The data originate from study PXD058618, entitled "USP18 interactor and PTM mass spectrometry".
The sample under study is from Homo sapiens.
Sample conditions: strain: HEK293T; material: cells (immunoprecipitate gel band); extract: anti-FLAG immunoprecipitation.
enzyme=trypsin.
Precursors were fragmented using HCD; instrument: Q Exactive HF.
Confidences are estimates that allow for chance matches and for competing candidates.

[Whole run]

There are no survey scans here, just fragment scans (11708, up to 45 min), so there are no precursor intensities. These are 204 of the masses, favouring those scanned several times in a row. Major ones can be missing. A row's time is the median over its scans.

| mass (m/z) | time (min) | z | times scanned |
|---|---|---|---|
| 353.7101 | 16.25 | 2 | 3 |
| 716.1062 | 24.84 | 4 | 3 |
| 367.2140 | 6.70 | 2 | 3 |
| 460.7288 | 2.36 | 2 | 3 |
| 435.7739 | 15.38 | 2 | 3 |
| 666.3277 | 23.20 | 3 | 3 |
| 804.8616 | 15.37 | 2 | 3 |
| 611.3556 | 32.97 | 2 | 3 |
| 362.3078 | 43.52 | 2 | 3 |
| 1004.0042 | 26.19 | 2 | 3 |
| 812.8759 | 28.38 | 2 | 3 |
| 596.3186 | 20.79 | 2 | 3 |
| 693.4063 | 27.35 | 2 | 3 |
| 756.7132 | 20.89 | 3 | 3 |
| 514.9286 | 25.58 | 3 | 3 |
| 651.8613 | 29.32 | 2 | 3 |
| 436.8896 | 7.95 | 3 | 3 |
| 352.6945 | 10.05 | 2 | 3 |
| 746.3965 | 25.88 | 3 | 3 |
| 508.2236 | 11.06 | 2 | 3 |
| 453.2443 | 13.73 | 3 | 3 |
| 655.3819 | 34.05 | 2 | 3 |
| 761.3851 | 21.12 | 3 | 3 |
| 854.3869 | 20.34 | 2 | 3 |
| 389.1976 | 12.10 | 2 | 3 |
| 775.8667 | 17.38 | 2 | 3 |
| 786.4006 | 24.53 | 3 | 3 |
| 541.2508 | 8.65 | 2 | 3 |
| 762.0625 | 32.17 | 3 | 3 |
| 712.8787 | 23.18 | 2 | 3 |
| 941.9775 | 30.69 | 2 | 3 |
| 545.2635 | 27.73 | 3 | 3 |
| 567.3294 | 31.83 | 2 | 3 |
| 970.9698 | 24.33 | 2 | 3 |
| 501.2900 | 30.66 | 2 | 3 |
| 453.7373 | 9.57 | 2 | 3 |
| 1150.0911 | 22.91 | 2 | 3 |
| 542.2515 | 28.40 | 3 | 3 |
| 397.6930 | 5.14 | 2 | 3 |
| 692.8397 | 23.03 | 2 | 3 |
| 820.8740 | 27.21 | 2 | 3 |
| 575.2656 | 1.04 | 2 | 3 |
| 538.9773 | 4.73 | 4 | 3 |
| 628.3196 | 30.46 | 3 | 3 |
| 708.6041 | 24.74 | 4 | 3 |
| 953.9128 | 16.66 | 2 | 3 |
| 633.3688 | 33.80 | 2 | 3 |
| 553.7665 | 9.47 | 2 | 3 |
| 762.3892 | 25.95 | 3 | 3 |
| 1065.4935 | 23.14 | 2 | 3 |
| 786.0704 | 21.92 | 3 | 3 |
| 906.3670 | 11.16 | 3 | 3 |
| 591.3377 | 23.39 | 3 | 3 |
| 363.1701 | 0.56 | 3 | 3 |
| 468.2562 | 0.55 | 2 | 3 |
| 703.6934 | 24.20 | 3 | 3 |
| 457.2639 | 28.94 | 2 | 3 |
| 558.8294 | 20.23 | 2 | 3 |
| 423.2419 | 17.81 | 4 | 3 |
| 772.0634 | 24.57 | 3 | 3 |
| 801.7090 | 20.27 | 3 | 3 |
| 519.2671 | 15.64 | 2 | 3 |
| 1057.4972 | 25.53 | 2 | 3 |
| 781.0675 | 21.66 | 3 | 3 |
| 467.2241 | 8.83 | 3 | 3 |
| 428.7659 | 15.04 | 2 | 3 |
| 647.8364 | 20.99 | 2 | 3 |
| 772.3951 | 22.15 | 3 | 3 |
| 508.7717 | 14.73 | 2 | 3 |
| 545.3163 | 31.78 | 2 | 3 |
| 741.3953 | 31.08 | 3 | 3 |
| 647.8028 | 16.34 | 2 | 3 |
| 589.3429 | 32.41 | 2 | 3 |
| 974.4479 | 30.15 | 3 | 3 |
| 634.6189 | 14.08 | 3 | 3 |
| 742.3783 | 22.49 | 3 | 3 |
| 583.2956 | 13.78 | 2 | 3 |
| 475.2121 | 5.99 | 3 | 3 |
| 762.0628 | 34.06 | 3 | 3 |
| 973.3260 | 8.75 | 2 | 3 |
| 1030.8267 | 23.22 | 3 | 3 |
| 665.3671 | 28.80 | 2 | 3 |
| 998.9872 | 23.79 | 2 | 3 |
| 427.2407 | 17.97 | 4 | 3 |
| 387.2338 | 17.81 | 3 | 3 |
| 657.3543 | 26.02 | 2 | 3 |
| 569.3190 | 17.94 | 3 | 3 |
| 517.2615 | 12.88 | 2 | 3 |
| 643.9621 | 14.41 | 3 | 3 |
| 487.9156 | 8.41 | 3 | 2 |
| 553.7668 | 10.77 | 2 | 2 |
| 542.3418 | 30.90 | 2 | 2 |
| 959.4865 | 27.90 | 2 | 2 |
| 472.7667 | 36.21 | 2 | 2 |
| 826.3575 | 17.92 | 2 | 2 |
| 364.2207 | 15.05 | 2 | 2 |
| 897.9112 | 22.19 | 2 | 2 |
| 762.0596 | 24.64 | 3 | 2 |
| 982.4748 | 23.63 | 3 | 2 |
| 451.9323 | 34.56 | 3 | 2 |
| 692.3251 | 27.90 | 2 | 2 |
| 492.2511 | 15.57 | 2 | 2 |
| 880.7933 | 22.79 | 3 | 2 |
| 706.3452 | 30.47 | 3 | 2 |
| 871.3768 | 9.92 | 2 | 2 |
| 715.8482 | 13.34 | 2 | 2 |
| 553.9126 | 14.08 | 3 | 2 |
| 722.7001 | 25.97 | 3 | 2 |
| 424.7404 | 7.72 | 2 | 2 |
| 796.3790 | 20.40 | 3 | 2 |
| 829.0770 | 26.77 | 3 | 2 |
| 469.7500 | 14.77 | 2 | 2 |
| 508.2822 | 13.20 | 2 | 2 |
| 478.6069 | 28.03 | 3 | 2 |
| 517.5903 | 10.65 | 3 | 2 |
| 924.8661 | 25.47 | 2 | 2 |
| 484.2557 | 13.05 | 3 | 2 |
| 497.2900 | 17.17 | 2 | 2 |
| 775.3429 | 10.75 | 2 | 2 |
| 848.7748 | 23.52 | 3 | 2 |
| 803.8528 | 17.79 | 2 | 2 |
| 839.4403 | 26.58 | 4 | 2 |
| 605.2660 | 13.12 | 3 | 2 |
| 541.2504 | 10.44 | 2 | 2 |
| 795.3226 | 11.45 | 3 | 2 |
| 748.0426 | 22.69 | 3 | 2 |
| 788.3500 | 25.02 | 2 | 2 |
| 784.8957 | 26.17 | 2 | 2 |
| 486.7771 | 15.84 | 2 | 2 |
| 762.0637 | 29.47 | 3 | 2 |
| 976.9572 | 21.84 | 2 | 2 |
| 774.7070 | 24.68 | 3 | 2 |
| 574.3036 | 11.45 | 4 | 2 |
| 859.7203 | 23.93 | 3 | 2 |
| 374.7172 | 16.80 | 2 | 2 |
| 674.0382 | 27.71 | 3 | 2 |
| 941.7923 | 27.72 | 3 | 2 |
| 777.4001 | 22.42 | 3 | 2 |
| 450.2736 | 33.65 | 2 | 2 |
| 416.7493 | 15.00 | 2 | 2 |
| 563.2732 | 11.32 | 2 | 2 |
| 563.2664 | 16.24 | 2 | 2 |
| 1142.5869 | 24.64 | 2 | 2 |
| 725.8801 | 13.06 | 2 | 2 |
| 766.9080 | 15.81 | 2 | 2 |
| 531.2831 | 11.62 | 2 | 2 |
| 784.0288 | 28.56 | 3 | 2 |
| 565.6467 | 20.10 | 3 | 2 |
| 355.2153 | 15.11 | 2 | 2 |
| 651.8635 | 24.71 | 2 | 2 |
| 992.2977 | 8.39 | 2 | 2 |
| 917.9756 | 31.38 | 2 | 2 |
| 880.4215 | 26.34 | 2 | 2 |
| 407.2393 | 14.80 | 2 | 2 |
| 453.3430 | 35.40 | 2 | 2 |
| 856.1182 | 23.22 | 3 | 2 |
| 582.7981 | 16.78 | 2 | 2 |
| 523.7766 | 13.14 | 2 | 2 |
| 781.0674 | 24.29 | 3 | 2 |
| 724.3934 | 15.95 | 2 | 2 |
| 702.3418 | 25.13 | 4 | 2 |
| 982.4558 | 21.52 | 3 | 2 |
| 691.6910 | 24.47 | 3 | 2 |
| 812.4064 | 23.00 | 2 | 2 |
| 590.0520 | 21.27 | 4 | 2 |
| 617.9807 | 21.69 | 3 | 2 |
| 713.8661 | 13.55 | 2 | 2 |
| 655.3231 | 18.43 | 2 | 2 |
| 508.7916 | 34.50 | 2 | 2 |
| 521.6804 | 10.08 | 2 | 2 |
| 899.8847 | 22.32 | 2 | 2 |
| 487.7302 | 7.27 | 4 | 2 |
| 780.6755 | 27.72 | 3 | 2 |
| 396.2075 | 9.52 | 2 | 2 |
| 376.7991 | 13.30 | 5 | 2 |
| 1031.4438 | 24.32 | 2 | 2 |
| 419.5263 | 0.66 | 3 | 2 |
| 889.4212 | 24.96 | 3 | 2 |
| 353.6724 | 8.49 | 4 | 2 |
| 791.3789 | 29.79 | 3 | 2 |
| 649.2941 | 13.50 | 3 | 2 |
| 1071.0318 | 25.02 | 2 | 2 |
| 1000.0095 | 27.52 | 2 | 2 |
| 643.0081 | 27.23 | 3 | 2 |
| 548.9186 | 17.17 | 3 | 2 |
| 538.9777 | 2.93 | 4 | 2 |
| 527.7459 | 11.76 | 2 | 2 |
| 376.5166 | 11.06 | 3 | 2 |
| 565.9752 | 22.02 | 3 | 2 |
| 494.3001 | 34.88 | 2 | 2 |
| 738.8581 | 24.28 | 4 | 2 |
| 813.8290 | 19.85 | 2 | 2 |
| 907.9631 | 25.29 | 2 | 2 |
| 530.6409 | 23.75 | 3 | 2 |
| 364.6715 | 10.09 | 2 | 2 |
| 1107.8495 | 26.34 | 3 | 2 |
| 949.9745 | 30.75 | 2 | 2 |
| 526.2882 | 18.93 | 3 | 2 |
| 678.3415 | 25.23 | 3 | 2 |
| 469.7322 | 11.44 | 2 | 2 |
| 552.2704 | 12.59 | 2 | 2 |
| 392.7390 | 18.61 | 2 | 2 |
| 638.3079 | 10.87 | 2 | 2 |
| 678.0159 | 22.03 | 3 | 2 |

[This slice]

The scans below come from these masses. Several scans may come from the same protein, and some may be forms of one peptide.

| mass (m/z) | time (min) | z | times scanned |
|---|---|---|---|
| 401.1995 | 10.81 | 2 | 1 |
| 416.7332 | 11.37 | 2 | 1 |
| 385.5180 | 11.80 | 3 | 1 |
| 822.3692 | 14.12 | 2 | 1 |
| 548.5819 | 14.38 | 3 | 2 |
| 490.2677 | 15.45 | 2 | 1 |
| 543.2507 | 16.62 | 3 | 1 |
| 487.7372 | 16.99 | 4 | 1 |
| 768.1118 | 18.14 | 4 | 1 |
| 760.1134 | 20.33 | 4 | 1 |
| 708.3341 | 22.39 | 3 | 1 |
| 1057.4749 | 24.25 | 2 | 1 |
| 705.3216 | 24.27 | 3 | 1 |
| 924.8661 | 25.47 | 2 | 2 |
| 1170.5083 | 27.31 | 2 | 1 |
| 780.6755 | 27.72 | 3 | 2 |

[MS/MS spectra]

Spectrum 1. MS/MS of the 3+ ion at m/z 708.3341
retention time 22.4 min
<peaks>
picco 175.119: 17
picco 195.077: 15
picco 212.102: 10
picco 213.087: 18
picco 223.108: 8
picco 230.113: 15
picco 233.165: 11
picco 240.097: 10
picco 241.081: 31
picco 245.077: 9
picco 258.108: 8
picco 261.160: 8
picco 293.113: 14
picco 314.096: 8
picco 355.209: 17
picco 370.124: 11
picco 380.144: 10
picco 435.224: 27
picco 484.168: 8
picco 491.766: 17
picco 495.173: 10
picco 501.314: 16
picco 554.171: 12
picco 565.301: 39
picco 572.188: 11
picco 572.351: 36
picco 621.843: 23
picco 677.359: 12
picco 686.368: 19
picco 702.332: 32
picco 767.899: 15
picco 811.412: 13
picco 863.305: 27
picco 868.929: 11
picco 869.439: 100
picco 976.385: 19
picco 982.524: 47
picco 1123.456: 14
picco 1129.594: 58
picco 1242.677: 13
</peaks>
Interpretation: QEEDSYEIFIC(+57.02)HANVIR
Reliability: firm
Assigned peaks: 175.119: y1, 230.113: a2, 233.165: internal IF-CO, 240.097: b2-H2O, 241.081: b2-NH3, 245.077: internal ED, 258.108: b2, 261.160: internal IF, 293.113: internal YE, 355.209: y6++, 370.124: b3-NH3, 380.144: internal SYE, 435.224: y7++, 484.168: b4-H2O, 491.766: y8++, 495.173: internal EDSY, 501.314: y4, 565.301: y9++, 572.188: b5-NH3, 572.351: y5, 621.843: y10++, 677.359: y11-H2O++, 686.368: y11++, 702.332: prec-H2O+++, 767.899: y12++, 811.412: y13++, 863.305: b7-H2O, 868.929: y14++, 869.439: y7, 976.385: b8-H2O, 982.524: y8, 1123.456: b9-H2O, 1129.594: y9, 1242.677: y10

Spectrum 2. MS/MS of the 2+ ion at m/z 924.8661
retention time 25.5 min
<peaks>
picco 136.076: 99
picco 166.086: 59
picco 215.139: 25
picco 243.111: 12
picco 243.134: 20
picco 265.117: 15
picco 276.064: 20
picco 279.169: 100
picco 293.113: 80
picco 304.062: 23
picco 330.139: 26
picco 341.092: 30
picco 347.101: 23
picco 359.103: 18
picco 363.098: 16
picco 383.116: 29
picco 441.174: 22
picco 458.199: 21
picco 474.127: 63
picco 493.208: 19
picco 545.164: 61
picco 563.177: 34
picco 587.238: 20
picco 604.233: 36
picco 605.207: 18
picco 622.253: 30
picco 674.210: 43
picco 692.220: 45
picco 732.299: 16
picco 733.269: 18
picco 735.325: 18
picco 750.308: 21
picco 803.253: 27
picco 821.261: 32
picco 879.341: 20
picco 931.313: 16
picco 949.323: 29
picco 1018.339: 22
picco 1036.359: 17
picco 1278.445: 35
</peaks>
Interpretation: ESC(+57.02)DAEEQSGGQYELF
Reliability: firm
Assigned peaks: 136.076: imm Y, 166.086: y1, 215.139: internal EL-CO, 243.111: internal GGQ, 243.134: internal EL, 265.117: internal YE-CO, 276.064: internal C(+57.02)D, 279.169: y2, 293.113: internal YE, 330.139: internal QSGG, 347.101: internal C(+57.02)DA, 359.103: b3-H2O, 363.098: internal SC(+57.02)D, 474.127: b4-H2O, 545.164: b5-H2O, 563.177: b5, 674.210: b6-H2O, 692.220: b6, 803.253: b7-H2O, 821.261: b7, 931.313: b8-H2O, 949.323: b8, 1018.339: b9-H2O, 1036.359: b9, 1278.445: b12

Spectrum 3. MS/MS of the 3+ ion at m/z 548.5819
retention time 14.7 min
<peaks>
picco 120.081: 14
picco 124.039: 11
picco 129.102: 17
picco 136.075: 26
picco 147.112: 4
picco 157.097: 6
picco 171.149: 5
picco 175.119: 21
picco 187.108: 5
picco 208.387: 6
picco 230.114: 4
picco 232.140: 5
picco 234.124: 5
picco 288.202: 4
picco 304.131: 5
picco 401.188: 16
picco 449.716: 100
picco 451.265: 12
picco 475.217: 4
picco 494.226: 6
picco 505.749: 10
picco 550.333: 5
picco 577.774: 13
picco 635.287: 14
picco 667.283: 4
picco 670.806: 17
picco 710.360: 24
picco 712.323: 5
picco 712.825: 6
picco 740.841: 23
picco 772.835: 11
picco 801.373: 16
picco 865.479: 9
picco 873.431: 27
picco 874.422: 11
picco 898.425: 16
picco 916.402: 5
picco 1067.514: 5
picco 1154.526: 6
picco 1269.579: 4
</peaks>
Interpretation: VGM(+15.99)ADSGHYC(+57.02)VYIR
Reliability: firm
Assigned peaks: 129.102: a2, 136.075: imm Y, 157.097: b2, 175.119: y1, 288.202: y2, 304.131: b3, 451.265: y3, 505.749: y7++, 550.333: y4, 577.774: y9++, 635.287: y10++, 670.806: y11++, 710.360: y5, 772.835: y13++, 873.431: y6, 1067.514: y8, 1154.526: y9, 1269.579: y10

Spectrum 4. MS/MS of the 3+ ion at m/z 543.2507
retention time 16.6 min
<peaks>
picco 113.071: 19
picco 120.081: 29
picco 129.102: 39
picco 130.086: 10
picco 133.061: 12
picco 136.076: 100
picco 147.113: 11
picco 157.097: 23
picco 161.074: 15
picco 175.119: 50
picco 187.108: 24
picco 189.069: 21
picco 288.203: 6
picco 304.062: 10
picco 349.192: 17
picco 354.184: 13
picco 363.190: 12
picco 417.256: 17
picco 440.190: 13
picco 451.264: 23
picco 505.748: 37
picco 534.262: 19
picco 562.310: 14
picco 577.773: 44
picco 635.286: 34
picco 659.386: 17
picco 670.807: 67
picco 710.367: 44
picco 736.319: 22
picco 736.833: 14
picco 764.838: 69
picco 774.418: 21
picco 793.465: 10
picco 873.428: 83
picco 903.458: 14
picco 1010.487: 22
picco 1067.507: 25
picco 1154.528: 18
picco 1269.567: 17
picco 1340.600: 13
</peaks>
Relative to scan 3, the neutral mass is about 15.99 Da lighter. Shared peaks include scan 3's y6, y7++, y8, y9, y9++, y10, y10++ and y11++. Moved by the same mass, divided by the ion's charge: scan 3's y13++ to 764.838.
Interpretation: VGMADSGHYC(+57.02)VYIR
Reliability: firm
Assigned peaks: 129.102: a2, 136.076: imm Y, 157.097: b2, 161.074: internal GM-CO, 175.119: y1, 189.069: internal GM, 288.203: y2, 451.264: y3, 505.748: y7++, 534.262: y8++, 577.773: y9++, 635.286: y10++, 670.807: y11++, 710.367: y5, 736.319: y12++, 764.838: y13++, 873.428: y6, 1010.487: y7, 1067.507: y8, 1154.528: y9, 1269.567: y10, 1340.600: y11

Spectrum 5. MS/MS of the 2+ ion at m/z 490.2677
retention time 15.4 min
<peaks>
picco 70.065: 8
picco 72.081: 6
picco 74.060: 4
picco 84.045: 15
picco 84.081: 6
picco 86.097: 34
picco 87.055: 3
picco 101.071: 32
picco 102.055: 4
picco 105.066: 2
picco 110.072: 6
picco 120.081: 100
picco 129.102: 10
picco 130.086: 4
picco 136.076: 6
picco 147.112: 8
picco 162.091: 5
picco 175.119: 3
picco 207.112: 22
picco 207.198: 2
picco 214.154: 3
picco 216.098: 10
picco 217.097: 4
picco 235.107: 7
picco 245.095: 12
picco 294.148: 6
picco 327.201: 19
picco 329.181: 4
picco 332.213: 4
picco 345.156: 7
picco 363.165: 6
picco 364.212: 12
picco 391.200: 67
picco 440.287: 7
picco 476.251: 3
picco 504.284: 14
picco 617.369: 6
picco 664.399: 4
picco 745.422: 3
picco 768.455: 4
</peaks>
Interpretation: FSQILPM(+15.99)K
Reliability: firm
Assigned peaks: 70.065: imm P, 84.045: imm Q-NH3, 84.081: imm K-NH3, 86.097: imm L/I, 101.071: imm Q, 120.081: imm F, 129.102: y1-H2O, 130.086: y1-NH3, 147.112: y1, 207.112: a2, 216.098: internal SQ, 217.097: b2-H2O, 235.107: b2, 245.095: internal PM(+15.99), 294.148: y2, 327.201: y3-CH4SO, 329.181: internal SQI, 345.156: b3-H2O, 363.165: b3, 391.200: y3, 440.287: y4-CH4SO, 476.251: b4, 504.284: y4, 617.369: y5, 745.422: y6, 768.455: y7-CH4SO

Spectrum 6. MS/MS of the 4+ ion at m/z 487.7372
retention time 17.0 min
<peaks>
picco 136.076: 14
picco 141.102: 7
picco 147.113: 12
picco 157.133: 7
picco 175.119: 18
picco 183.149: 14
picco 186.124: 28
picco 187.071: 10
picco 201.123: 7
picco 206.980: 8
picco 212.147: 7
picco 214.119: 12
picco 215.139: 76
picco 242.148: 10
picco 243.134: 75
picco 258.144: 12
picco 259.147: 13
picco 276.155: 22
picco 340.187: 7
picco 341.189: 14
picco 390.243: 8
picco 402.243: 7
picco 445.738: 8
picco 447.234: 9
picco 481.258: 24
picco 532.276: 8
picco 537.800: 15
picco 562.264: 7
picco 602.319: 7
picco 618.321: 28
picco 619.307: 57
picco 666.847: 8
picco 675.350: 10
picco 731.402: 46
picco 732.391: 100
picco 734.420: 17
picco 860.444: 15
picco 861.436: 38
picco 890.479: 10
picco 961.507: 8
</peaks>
Interpretation: NVESGEEELASKLDHYK
Reliability: firm
Assigned peaks: 136.076: imm Y, 147.113: y1, 186.124: a2, 214.119: b2, 445.738: y7++, 447.234: y3, 481.258: y8++, 537.800: y9++, 562.264: y4, 602.319: y10++, 666.847: y11++, 675.350: y5, 890.479: y7, 961.507: y8

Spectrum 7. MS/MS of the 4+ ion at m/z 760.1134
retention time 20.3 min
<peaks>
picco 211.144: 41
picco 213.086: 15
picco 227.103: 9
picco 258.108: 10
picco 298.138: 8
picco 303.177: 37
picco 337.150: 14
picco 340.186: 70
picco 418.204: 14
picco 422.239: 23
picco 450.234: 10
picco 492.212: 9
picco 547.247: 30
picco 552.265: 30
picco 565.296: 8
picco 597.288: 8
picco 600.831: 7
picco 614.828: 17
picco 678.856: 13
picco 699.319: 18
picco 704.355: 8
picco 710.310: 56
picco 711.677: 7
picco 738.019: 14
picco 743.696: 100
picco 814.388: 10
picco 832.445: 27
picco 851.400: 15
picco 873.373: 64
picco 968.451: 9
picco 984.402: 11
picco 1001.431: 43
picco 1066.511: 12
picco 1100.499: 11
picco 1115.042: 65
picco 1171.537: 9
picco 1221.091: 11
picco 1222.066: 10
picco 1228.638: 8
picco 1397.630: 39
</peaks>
Interpretation: EGAPIEPDPPVSHWKPEAVQYYEDGAR
Reliability: firm
Assigned peaks: 211.144: internal PI, 213.086: internal PD, 227.103: internal EP, 258.108: b3, 298.138: internal PEA, 303.177: y3, 337.150: b4-H2O, 340.186: internal PIE, 418.204: y4, 450.234: b5-H2O, 492.212: y8-H2O++, 547.247: y5, 552.265: internal PIEPD, 597.288: b6, 699.319: y12++, 704.355: internal PPVSHW, 710.310: y6, 743.696: y19+++, 814.388: y21+++, 873.373: y7, 968.451: y16++, 984.402: y8-NH3, 1001.431: y8, 1066.511: y18++, 1100.499: y9, 1115.042: y19++, 1171.537: y10, 1397.630: y12

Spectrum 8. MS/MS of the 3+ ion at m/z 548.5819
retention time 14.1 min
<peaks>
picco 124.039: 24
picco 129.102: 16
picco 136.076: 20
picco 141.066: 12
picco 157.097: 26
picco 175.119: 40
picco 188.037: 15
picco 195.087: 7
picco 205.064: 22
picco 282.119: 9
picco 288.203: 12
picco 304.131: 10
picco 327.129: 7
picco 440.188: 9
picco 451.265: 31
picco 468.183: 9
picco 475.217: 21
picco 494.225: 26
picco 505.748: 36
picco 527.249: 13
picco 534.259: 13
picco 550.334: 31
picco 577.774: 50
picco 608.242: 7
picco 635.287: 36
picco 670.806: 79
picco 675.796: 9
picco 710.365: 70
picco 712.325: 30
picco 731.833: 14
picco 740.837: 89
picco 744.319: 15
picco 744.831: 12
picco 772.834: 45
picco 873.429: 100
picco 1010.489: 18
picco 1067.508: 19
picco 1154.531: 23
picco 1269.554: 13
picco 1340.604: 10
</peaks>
The same precursor as scan 3. Recurring here: scan 3's y6, y7++, y8, y9, y9++, y10++, y11++ and y13++.
Interpretation: VGM(+15.99)ADSGHYC(+57.02)VYIR
Reliability: firm
Assigned peaks: 129.102: a2, 136.076: imm Y, 157.097: b2, 175.119: y1, 195.087: internal GH, 205.064: internal GM(+15.99), 282.119: internal SGH, 288.203: y2, 304.131: b3, 451.265: y3, 505.748: y7++, 527.249: prec-CH4SO+++, 534.259: y8++, 550.334: y4, 577.774: y9++, 635.287: y10++, 670.806: y11++, 710.365: y5, 712.325: y12-CH4SO++, 740.837: y13-CH4SO++, 744.319: y12++, 772.834: y13++, 873.429: y6, 1010.489: y7, 1067.508: y8, 1154.531: y9, 1340.604: y11

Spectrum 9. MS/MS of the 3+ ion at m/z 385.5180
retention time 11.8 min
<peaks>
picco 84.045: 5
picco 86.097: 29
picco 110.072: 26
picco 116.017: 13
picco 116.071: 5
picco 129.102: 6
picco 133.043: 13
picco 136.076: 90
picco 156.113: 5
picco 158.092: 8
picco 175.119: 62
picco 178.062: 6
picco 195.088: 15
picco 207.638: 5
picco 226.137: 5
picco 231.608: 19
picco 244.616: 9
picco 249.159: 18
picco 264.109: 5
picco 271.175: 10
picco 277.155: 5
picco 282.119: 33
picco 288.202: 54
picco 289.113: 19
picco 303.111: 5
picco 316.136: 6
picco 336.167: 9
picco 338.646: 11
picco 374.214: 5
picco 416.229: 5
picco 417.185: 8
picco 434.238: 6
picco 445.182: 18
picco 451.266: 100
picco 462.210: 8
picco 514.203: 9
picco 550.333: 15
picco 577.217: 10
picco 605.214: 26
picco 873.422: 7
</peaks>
Compared with scan 4, the neutral mass is about 473.20 Da lighter. Shared peaks include scan 4's y1, y2, y3 and y6.
Interpretation: SGHYC(+57.02)VYIR
Reliability: firm
Assigned peaks: 86.097: imm L/I, 110.072: imm H, 133.043: imm C(cam), 136.076: imm Y, 158.092: y1-NH3, 175.119: y1, 195.088: internal GH, 226.137: y3++, 249.159: internal YI-CO, 264.109: b3-H2O, 271.175: y2-NH3, 277.155: internal YI, 282.119: b3, 288.202: y2, 303.111: b5++, 417.185: a4, 434.238: y3-NH3, 445.182: b4, 451.266: y3, 550.333: y4, 577.217: a5, 605.214: b5, 873.422: y6

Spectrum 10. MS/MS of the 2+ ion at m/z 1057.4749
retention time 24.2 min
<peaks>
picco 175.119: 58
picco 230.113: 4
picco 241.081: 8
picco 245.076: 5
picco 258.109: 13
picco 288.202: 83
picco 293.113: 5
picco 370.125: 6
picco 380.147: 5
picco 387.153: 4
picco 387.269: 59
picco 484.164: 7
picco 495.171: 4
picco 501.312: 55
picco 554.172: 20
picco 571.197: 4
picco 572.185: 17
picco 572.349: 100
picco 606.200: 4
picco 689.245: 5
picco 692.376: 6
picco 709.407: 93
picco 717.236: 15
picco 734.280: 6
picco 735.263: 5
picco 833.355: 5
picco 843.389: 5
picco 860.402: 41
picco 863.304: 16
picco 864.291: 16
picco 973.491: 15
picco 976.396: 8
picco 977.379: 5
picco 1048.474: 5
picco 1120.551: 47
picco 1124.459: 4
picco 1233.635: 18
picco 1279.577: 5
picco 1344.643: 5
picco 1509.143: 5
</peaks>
Against scan 1, the neutral mass is about 9.05 Da lighter. Shared peaks include scan 1's b2, y1, y4 and y5. Shifted by that mass: that scan's y7 to 860.402, y8 to 973.491, y9 to 1120.551, y10 to 1233.635.
Interpretation: QEEDSYEIFIC(+47.98)HANVIR
Reliability: good
Assigned peaks: 175.119: y1, 230.113: a2, 241.081: b2-NH3, 245.076: internal ED, 258.109: b2, 288.202: y2, 293.113: internal YE, 370.125: b3-NH3, 387.153: b3, 387.269: y3, 484.164: b4-H2O, 495.171: internal EDSY, 501.312: y4, 571.197: b5-H2O, 572.185: b5-NH3, 572.349: y5, 692.376: y6-NH3, 709.407: y6, 860.402: y7, 863.304: b7-H2O, 864.291: b7-NH3, 973.491: y8, 976.396: b8-H2O, 977.379: b8-NH3, 1048.474: prec-H2O++, 1120.551: y9, 1233.635: y10

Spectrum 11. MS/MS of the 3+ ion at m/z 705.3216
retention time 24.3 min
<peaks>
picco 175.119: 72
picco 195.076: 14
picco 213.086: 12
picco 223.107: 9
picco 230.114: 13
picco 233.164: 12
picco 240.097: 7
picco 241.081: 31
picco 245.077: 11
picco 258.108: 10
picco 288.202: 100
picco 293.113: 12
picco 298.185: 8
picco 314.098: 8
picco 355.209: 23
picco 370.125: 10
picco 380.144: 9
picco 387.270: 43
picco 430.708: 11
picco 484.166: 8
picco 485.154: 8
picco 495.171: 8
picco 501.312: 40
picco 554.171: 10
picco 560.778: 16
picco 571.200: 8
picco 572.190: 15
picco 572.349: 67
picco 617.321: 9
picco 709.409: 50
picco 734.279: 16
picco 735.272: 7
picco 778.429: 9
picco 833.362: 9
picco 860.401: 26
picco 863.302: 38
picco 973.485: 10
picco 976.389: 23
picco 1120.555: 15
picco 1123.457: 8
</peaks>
The same neutral mass as scan 10, in a different charge state and at about the same time. Shared peaks include scan 10's y2, y3, y4, y5, y6, y7, y8 and y9.
Interpretation: QEEDSYEIFIC(+47.98)HANVIR
Reliability: good
Assigned peaks: 175.119: y1, 230.114: a2, 240.097: b2-H2O, 241.081: b2-NH3, 245.077: internal ED, 258.108: b2, 288.202: y2, 293.113: internal YE, 355.209: y6++, 370.125: b3-NH3, 380.144: internal SYE, 387.270: y3, 430.708: y7++, 484.166: b4-H2O, 485.154: b4-NH3, 495.171: internal EDSY, 501.312: y4, 560.778: y9++, 571.200: b5-H2O, 572.349: y5, 617.321: y10++, 709.409: y6, 860.401: y7, 863.302: b7-H2O, 973.485: y8, 976.389: b8-H2O, 1120.555: y9, 1123.457: b9-H2O

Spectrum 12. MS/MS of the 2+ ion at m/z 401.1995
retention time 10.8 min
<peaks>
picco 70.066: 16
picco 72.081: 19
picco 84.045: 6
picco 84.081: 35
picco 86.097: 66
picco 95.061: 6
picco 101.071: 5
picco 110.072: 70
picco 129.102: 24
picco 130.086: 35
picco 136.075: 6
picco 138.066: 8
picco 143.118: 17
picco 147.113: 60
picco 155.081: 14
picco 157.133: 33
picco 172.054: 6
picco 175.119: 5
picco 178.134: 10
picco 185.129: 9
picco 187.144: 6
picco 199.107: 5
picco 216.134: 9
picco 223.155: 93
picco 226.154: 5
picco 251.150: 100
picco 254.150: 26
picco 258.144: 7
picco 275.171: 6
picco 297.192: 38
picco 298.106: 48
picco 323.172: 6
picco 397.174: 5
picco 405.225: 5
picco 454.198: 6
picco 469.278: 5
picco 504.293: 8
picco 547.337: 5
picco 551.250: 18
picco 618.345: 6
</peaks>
Interpretation: HLPGVC(+47.98)K
Reliability: good
Assigned peaks: 70.066: imm P, 72.081: imm V, 84.081: imm K-NH3, 86.097: imm L/I, 110.072: imm H, 129.102: y1-H2O, 130.086: y1-NH3, 147.113: y1, 155.081: internal PG, 223.155: a2, 251.150: b2, 254.150: internal PGV, 298.106: y2, 397.174: y3, 405.225: b4, 454.198: y4, 504.293: b5, 551.250: y5

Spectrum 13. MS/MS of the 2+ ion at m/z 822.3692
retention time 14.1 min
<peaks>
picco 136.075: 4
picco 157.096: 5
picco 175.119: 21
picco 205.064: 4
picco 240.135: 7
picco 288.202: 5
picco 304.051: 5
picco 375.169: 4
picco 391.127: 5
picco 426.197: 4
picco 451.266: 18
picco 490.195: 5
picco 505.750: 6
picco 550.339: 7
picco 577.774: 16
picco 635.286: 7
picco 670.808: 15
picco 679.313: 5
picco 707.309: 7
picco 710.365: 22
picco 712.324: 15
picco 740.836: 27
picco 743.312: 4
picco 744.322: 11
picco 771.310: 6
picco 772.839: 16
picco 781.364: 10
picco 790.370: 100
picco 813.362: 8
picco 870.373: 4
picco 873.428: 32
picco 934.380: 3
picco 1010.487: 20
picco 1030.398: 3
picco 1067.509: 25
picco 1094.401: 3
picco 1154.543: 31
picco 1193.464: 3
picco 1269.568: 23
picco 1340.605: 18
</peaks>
The same neutral mass as scan 3, at another charge. Shared peaks include that scan's y7++, y8, y9, y9++, y10, y10++, y11++ and y13++.
Interpretation: VGM(+15.99)ADSGHYC(+57.02)VYIR
Reliability: firm
Assigned peaks: 136.075: imm Y, 157.096: b2, 175.119: y1, 205.064: internal GM(+15.99), 240.135: b3-CH4SO, 288.202: y2, 375.169: b4, 391.127: internal GM(+15.99)AD, 426.197: b5-CH4SO, 451.266: y3, 490.195: b5, 505.750: y7++, 550.339: y4, 577.774: y9++, 635.286: y10++, 670.808: y11++, 707.309: b8-CH4SO, 710.365: y5, 712.324: y12-CH4SO++, 740.836: y13-CH4SO++, 743.312: a8, 744.322: y12++, 771.310: b8, 772.839: y13++, 790.370: prec-CH4SO++, 813.362: prec-H2O++, 870.373: b9-CH4SO, 873.428: y6, 934.380: b9, 1010.487: y7, 1030.398: b10-CH4SO, 1067.509: y8, 1094.401: b10, 1154.543: y9, 1193.464: b11, 1269.568: y10, 1340.605: y11

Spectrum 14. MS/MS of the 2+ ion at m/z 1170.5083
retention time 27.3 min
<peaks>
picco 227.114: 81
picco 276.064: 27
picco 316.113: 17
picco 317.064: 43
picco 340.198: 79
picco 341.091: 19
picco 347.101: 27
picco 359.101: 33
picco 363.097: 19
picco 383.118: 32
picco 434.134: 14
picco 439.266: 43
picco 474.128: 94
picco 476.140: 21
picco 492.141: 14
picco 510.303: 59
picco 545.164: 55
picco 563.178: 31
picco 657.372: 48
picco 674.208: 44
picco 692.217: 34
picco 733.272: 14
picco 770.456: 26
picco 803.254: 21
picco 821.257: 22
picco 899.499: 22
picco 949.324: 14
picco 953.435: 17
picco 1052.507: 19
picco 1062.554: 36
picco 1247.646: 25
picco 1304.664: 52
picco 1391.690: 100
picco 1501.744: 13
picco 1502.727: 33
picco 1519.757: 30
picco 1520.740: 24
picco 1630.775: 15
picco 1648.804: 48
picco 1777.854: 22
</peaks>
Against scan 2, the neutral mass is about 491.28 Da heavier. Shared peaks include that scan's b5, b6, b7 and b8. Moved by the same mass: scan 2's y1 to 657.372 (y6 here), y2 to 770.456 (y7 here).
Interpretation: ESC(+57.02)DAEEQSGGQYELFAVIAH
Reliability: firm
Assigned peaks: 227.114: y2, 276.064: internal C(+57.02)D, 316.113: internal DAE, 340.198: y3, 347.101: internal C(+57.02)DA, 359.101: b3-H2O, 363.097: internal SC(+57.02)D, 434.134: internal SC(+57.02)DA, 439.266: y4, 474.128: b4-H2O, 492.141: b4, 510.303: y5, 545.164: b5-H2O, 563.178: b5, 657.372: y6, 674.208: b6-H2O, 692.217: b6, 770.456: y7, 803.254: b7-H2O, 821.257: b7, 899.499: y8, 949.324: b8, 1062.554: y9, 1247.646: y11, 1304.664: y12, 1391.690: y13, 1501.744: y14-H2O, 1502.727: y14-NH3, 1519.757: y14, 1630.775: y15-H2O, 1648.804: y15, 1777.854: y16

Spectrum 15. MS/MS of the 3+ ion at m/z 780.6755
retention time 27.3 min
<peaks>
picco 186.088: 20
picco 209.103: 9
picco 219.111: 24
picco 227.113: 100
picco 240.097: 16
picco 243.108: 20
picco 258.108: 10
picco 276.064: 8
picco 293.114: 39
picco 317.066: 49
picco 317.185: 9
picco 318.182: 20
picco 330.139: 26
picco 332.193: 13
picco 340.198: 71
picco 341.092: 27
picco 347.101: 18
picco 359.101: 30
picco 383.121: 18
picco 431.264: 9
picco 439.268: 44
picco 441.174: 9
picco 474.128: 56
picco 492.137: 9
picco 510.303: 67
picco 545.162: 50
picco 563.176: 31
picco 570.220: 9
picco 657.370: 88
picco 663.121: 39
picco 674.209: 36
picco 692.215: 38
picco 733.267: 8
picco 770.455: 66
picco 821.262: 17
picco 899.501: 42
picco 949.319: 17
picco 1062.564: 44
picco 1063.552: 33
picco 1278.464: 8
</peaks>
Same neutral mass as scan 14, at another charge and at about the same time. Shared peaks include scan 14's y2, y3, y4, y5, y6, y7, y8 and y9.
Interpretation: ESC(+57.02)DAEEQSGGQYELFAVIAH
Reliability: firm
Assigned peaks: 186.088: internal GQ, 209.103: y2-H2O, 219.111: internal FA, 227.113: y2, 240.097: internal EQ-H2O, 243.108: internal GGQ, 258.108: internal EQ, 276.064: internal C(+57.02)D, 293.114: internal YE, 318.182: internal FAV, 330.139: internal QSGG, 340.198: y3, 347.101: internal C(+57.02)DA, 359.101: b3-H2O, 431.264: internal LFAV, 439.268: y4, 474.128: b4-H2O, 492.137: b4, 510.303: y5, 545.162: b5-H2O, 563.176: b5, 657.370: y6, 674.209: b6-H2O, 692.215: b6, 770.455: y7, 821.262: b7, 899.501: y8, 949.319: b8, 1062.564: y9, 1278.464: b12

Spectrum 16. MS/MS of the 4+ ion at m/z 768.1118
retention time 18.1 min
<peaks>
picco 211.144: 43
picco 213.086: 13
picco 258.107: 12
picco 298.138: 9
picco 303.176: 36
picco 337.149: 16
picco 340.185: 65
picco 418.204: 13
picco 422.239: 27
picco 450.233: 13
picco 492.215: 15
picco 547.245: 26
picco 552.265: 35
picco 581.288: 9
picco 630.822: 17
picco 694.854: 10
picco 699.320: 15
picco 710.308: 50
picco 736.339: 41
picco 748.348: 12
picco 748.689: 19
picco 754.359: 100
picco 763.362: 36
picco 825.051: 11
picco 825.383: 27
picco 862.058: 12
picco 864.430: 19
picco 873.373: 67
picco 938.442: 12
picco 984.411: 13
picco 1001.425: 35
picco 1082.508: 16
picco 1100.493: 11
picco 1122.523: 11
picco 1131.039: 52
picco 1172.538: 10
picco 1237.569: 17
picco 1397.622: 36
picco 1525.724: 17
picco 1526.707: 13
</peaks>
Against scan 7, this peptide measures about 31.99 Da heavier. The peaks in common include scan 7's y4, y5, y6, y7, y8, y9, y12 and y12++. Moved by the same mass, divided by the ion's charge: that scan's y18++ to 1082.508, y19++ to 1131.039, y19+++ to 754.359, y21+++ to 825.051.
Interpretation: EGAPIEPDPPVSHW(+31.99)KPEAVQYYEDGAR
Reliability: good
Assigned peaks: 211.144: internal PI, 213.086: internal PD, 258.107: b3, 298.138: internal PEA, 303.176: y3, 337.149: b4-H2O, 340.185: internal PIE, 418.204: y4, 450.233: b5-H2O, 492.215: y8-H2O++, 547.245: y5, 552.265: internal PIEPD, 699.320: y12++, 710.308: y6, 736.339: internal PPVSHW(+31.99), 754.359: y19+++, 763.362: y13++, 825.051: y21+++, 825.383: y21+++ M+1, 873.373: y7, 984.411: y8-NH3, 1001.425: y8, 1082.508: y18++, 1100.493: y9, 1122.523: y19-NH3++, 1131.039: y19++, 1397.622: y12, 1525.724: y13, 1526.707: b14-H2O

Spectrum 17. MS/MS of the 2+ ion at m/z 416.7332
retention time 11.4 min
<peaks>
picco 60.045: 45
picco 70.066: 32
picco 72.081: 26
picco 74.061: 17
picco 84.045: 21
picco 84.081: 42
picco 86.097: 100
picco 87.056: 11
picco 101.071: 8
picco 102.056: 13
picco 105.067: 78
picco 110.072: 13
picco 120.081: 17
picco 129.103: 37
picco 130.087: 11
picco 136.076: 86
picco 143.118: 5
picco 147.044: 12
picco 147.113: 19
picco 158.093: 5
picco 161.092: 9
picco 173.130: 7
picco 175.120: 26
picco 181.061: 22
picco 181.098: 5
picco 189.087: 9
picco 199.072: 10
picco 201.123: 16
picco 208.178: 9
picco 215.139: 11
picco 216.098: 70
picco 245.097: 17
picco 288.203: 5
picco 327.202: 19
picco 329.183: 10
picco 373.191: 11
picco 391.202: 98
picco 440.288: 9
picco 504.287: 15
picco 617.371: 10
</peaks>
Compared with scan 5, the neutral mass is about 147.07 Da lighter. The peaks in common include scan 5's y1, y3, y4 and y5. Moved by the same mass: that scan's b3 to 216.098 (b2 here), b4 to 329.183 (b3 here).
Interpretation: SQILPM(+15.99)K
Reliability: firm
Assigned peaks: 60.045: a1, 70.066: imm P, 84.045: imm Q-NH3, 84.081: imm K-NH3, 86.097: imm L/I, 101.071: imm Q, 129.103: y1-H2O, 130.087: y1-NH3, 147.113: y1, 199.072: b2-NH3, 216.098: b2, 245.097: internal PM(+15.99), 327.202: y3-CH4SO, 329.183: b3, 373.191: y3-H2O, 391.202: y3, 440.288: y4-CH4SO, 504.287: y4, 617.371: y5

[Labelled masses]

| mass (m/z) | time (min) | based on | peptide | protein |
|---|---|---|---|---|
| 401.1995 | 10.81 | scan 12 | HLPGVC(+47.98)K | PGAM5 |
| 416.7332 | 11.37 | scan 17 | SQILPM(+15.99)K | USP18 |
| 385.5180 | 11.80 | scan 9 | SGHYC(+57.02)VYIR | USP18 |
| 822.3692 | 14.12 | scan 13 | VGM(+15.99)ADSGHYC(+57.02)VYIR | USP18 |
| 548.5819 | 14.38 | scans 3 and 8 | VGM(+15.99)ADSGHYC(+57.02)VYIR | USP18 |
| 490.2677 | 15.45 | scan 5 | FSQILPM(+15.99)K | USP18 |
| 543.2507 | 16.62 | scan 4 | VGMADSGHYC(+57.02)VYIR | USP18 |
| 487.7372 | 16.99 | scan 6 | NVESGEEELASKLDHYK | PGAM5 |
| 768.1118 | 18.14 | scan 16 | EGAPIEPDPPVSHW(+31.99)KPEAVQYYEDGAR | PGAM5 |
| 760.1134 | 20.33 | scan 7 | EGAPIEPDPPVSHWKPEAVQYYEDGAR | PGAM5 |
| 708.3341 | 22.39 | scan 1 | QEEDSYEIFIC(+57.02)HANVIR | PGAM5 |
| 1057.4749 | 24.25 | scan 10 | QEEDSYEIFIC(+47.98)HANVIR | PGAM5 |
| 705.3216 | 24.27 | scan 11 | QEEDSYEIFIC(+47.98)HANVIR | PGAM5 |
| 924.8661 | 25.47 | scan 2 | ESC(+57.02)DAEEQSGGQYELF | USP18 |
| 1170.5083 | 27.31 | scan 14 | ESC(+57.02)DAEEQSGGQYELFAVIAH | USP18 |
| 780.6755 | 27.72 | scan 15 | ESC(+57.02)DAEEQSGGQYELFAVIAH | USP18 |

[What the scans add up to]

- Scans 1, 6, 7, 10, 11, 12 and 16: 4 peptides of Serine/threonine-protein phosphatase PGAM5, mitochondrial (PGAM5, Q96HS1). These scans cover residues 77-93, 163-169, 177-203 and 219-235 of its 289 residues.
- Scans 2, 3, 4, 5, 8, 9, 13, 14, 15 and 17: 6 peptides of Ubl carboxyl-terminal hydrolase 18 (USP18, Q9UMW8). These scans cover residues 281-288 and 290-324 of its 372 residues.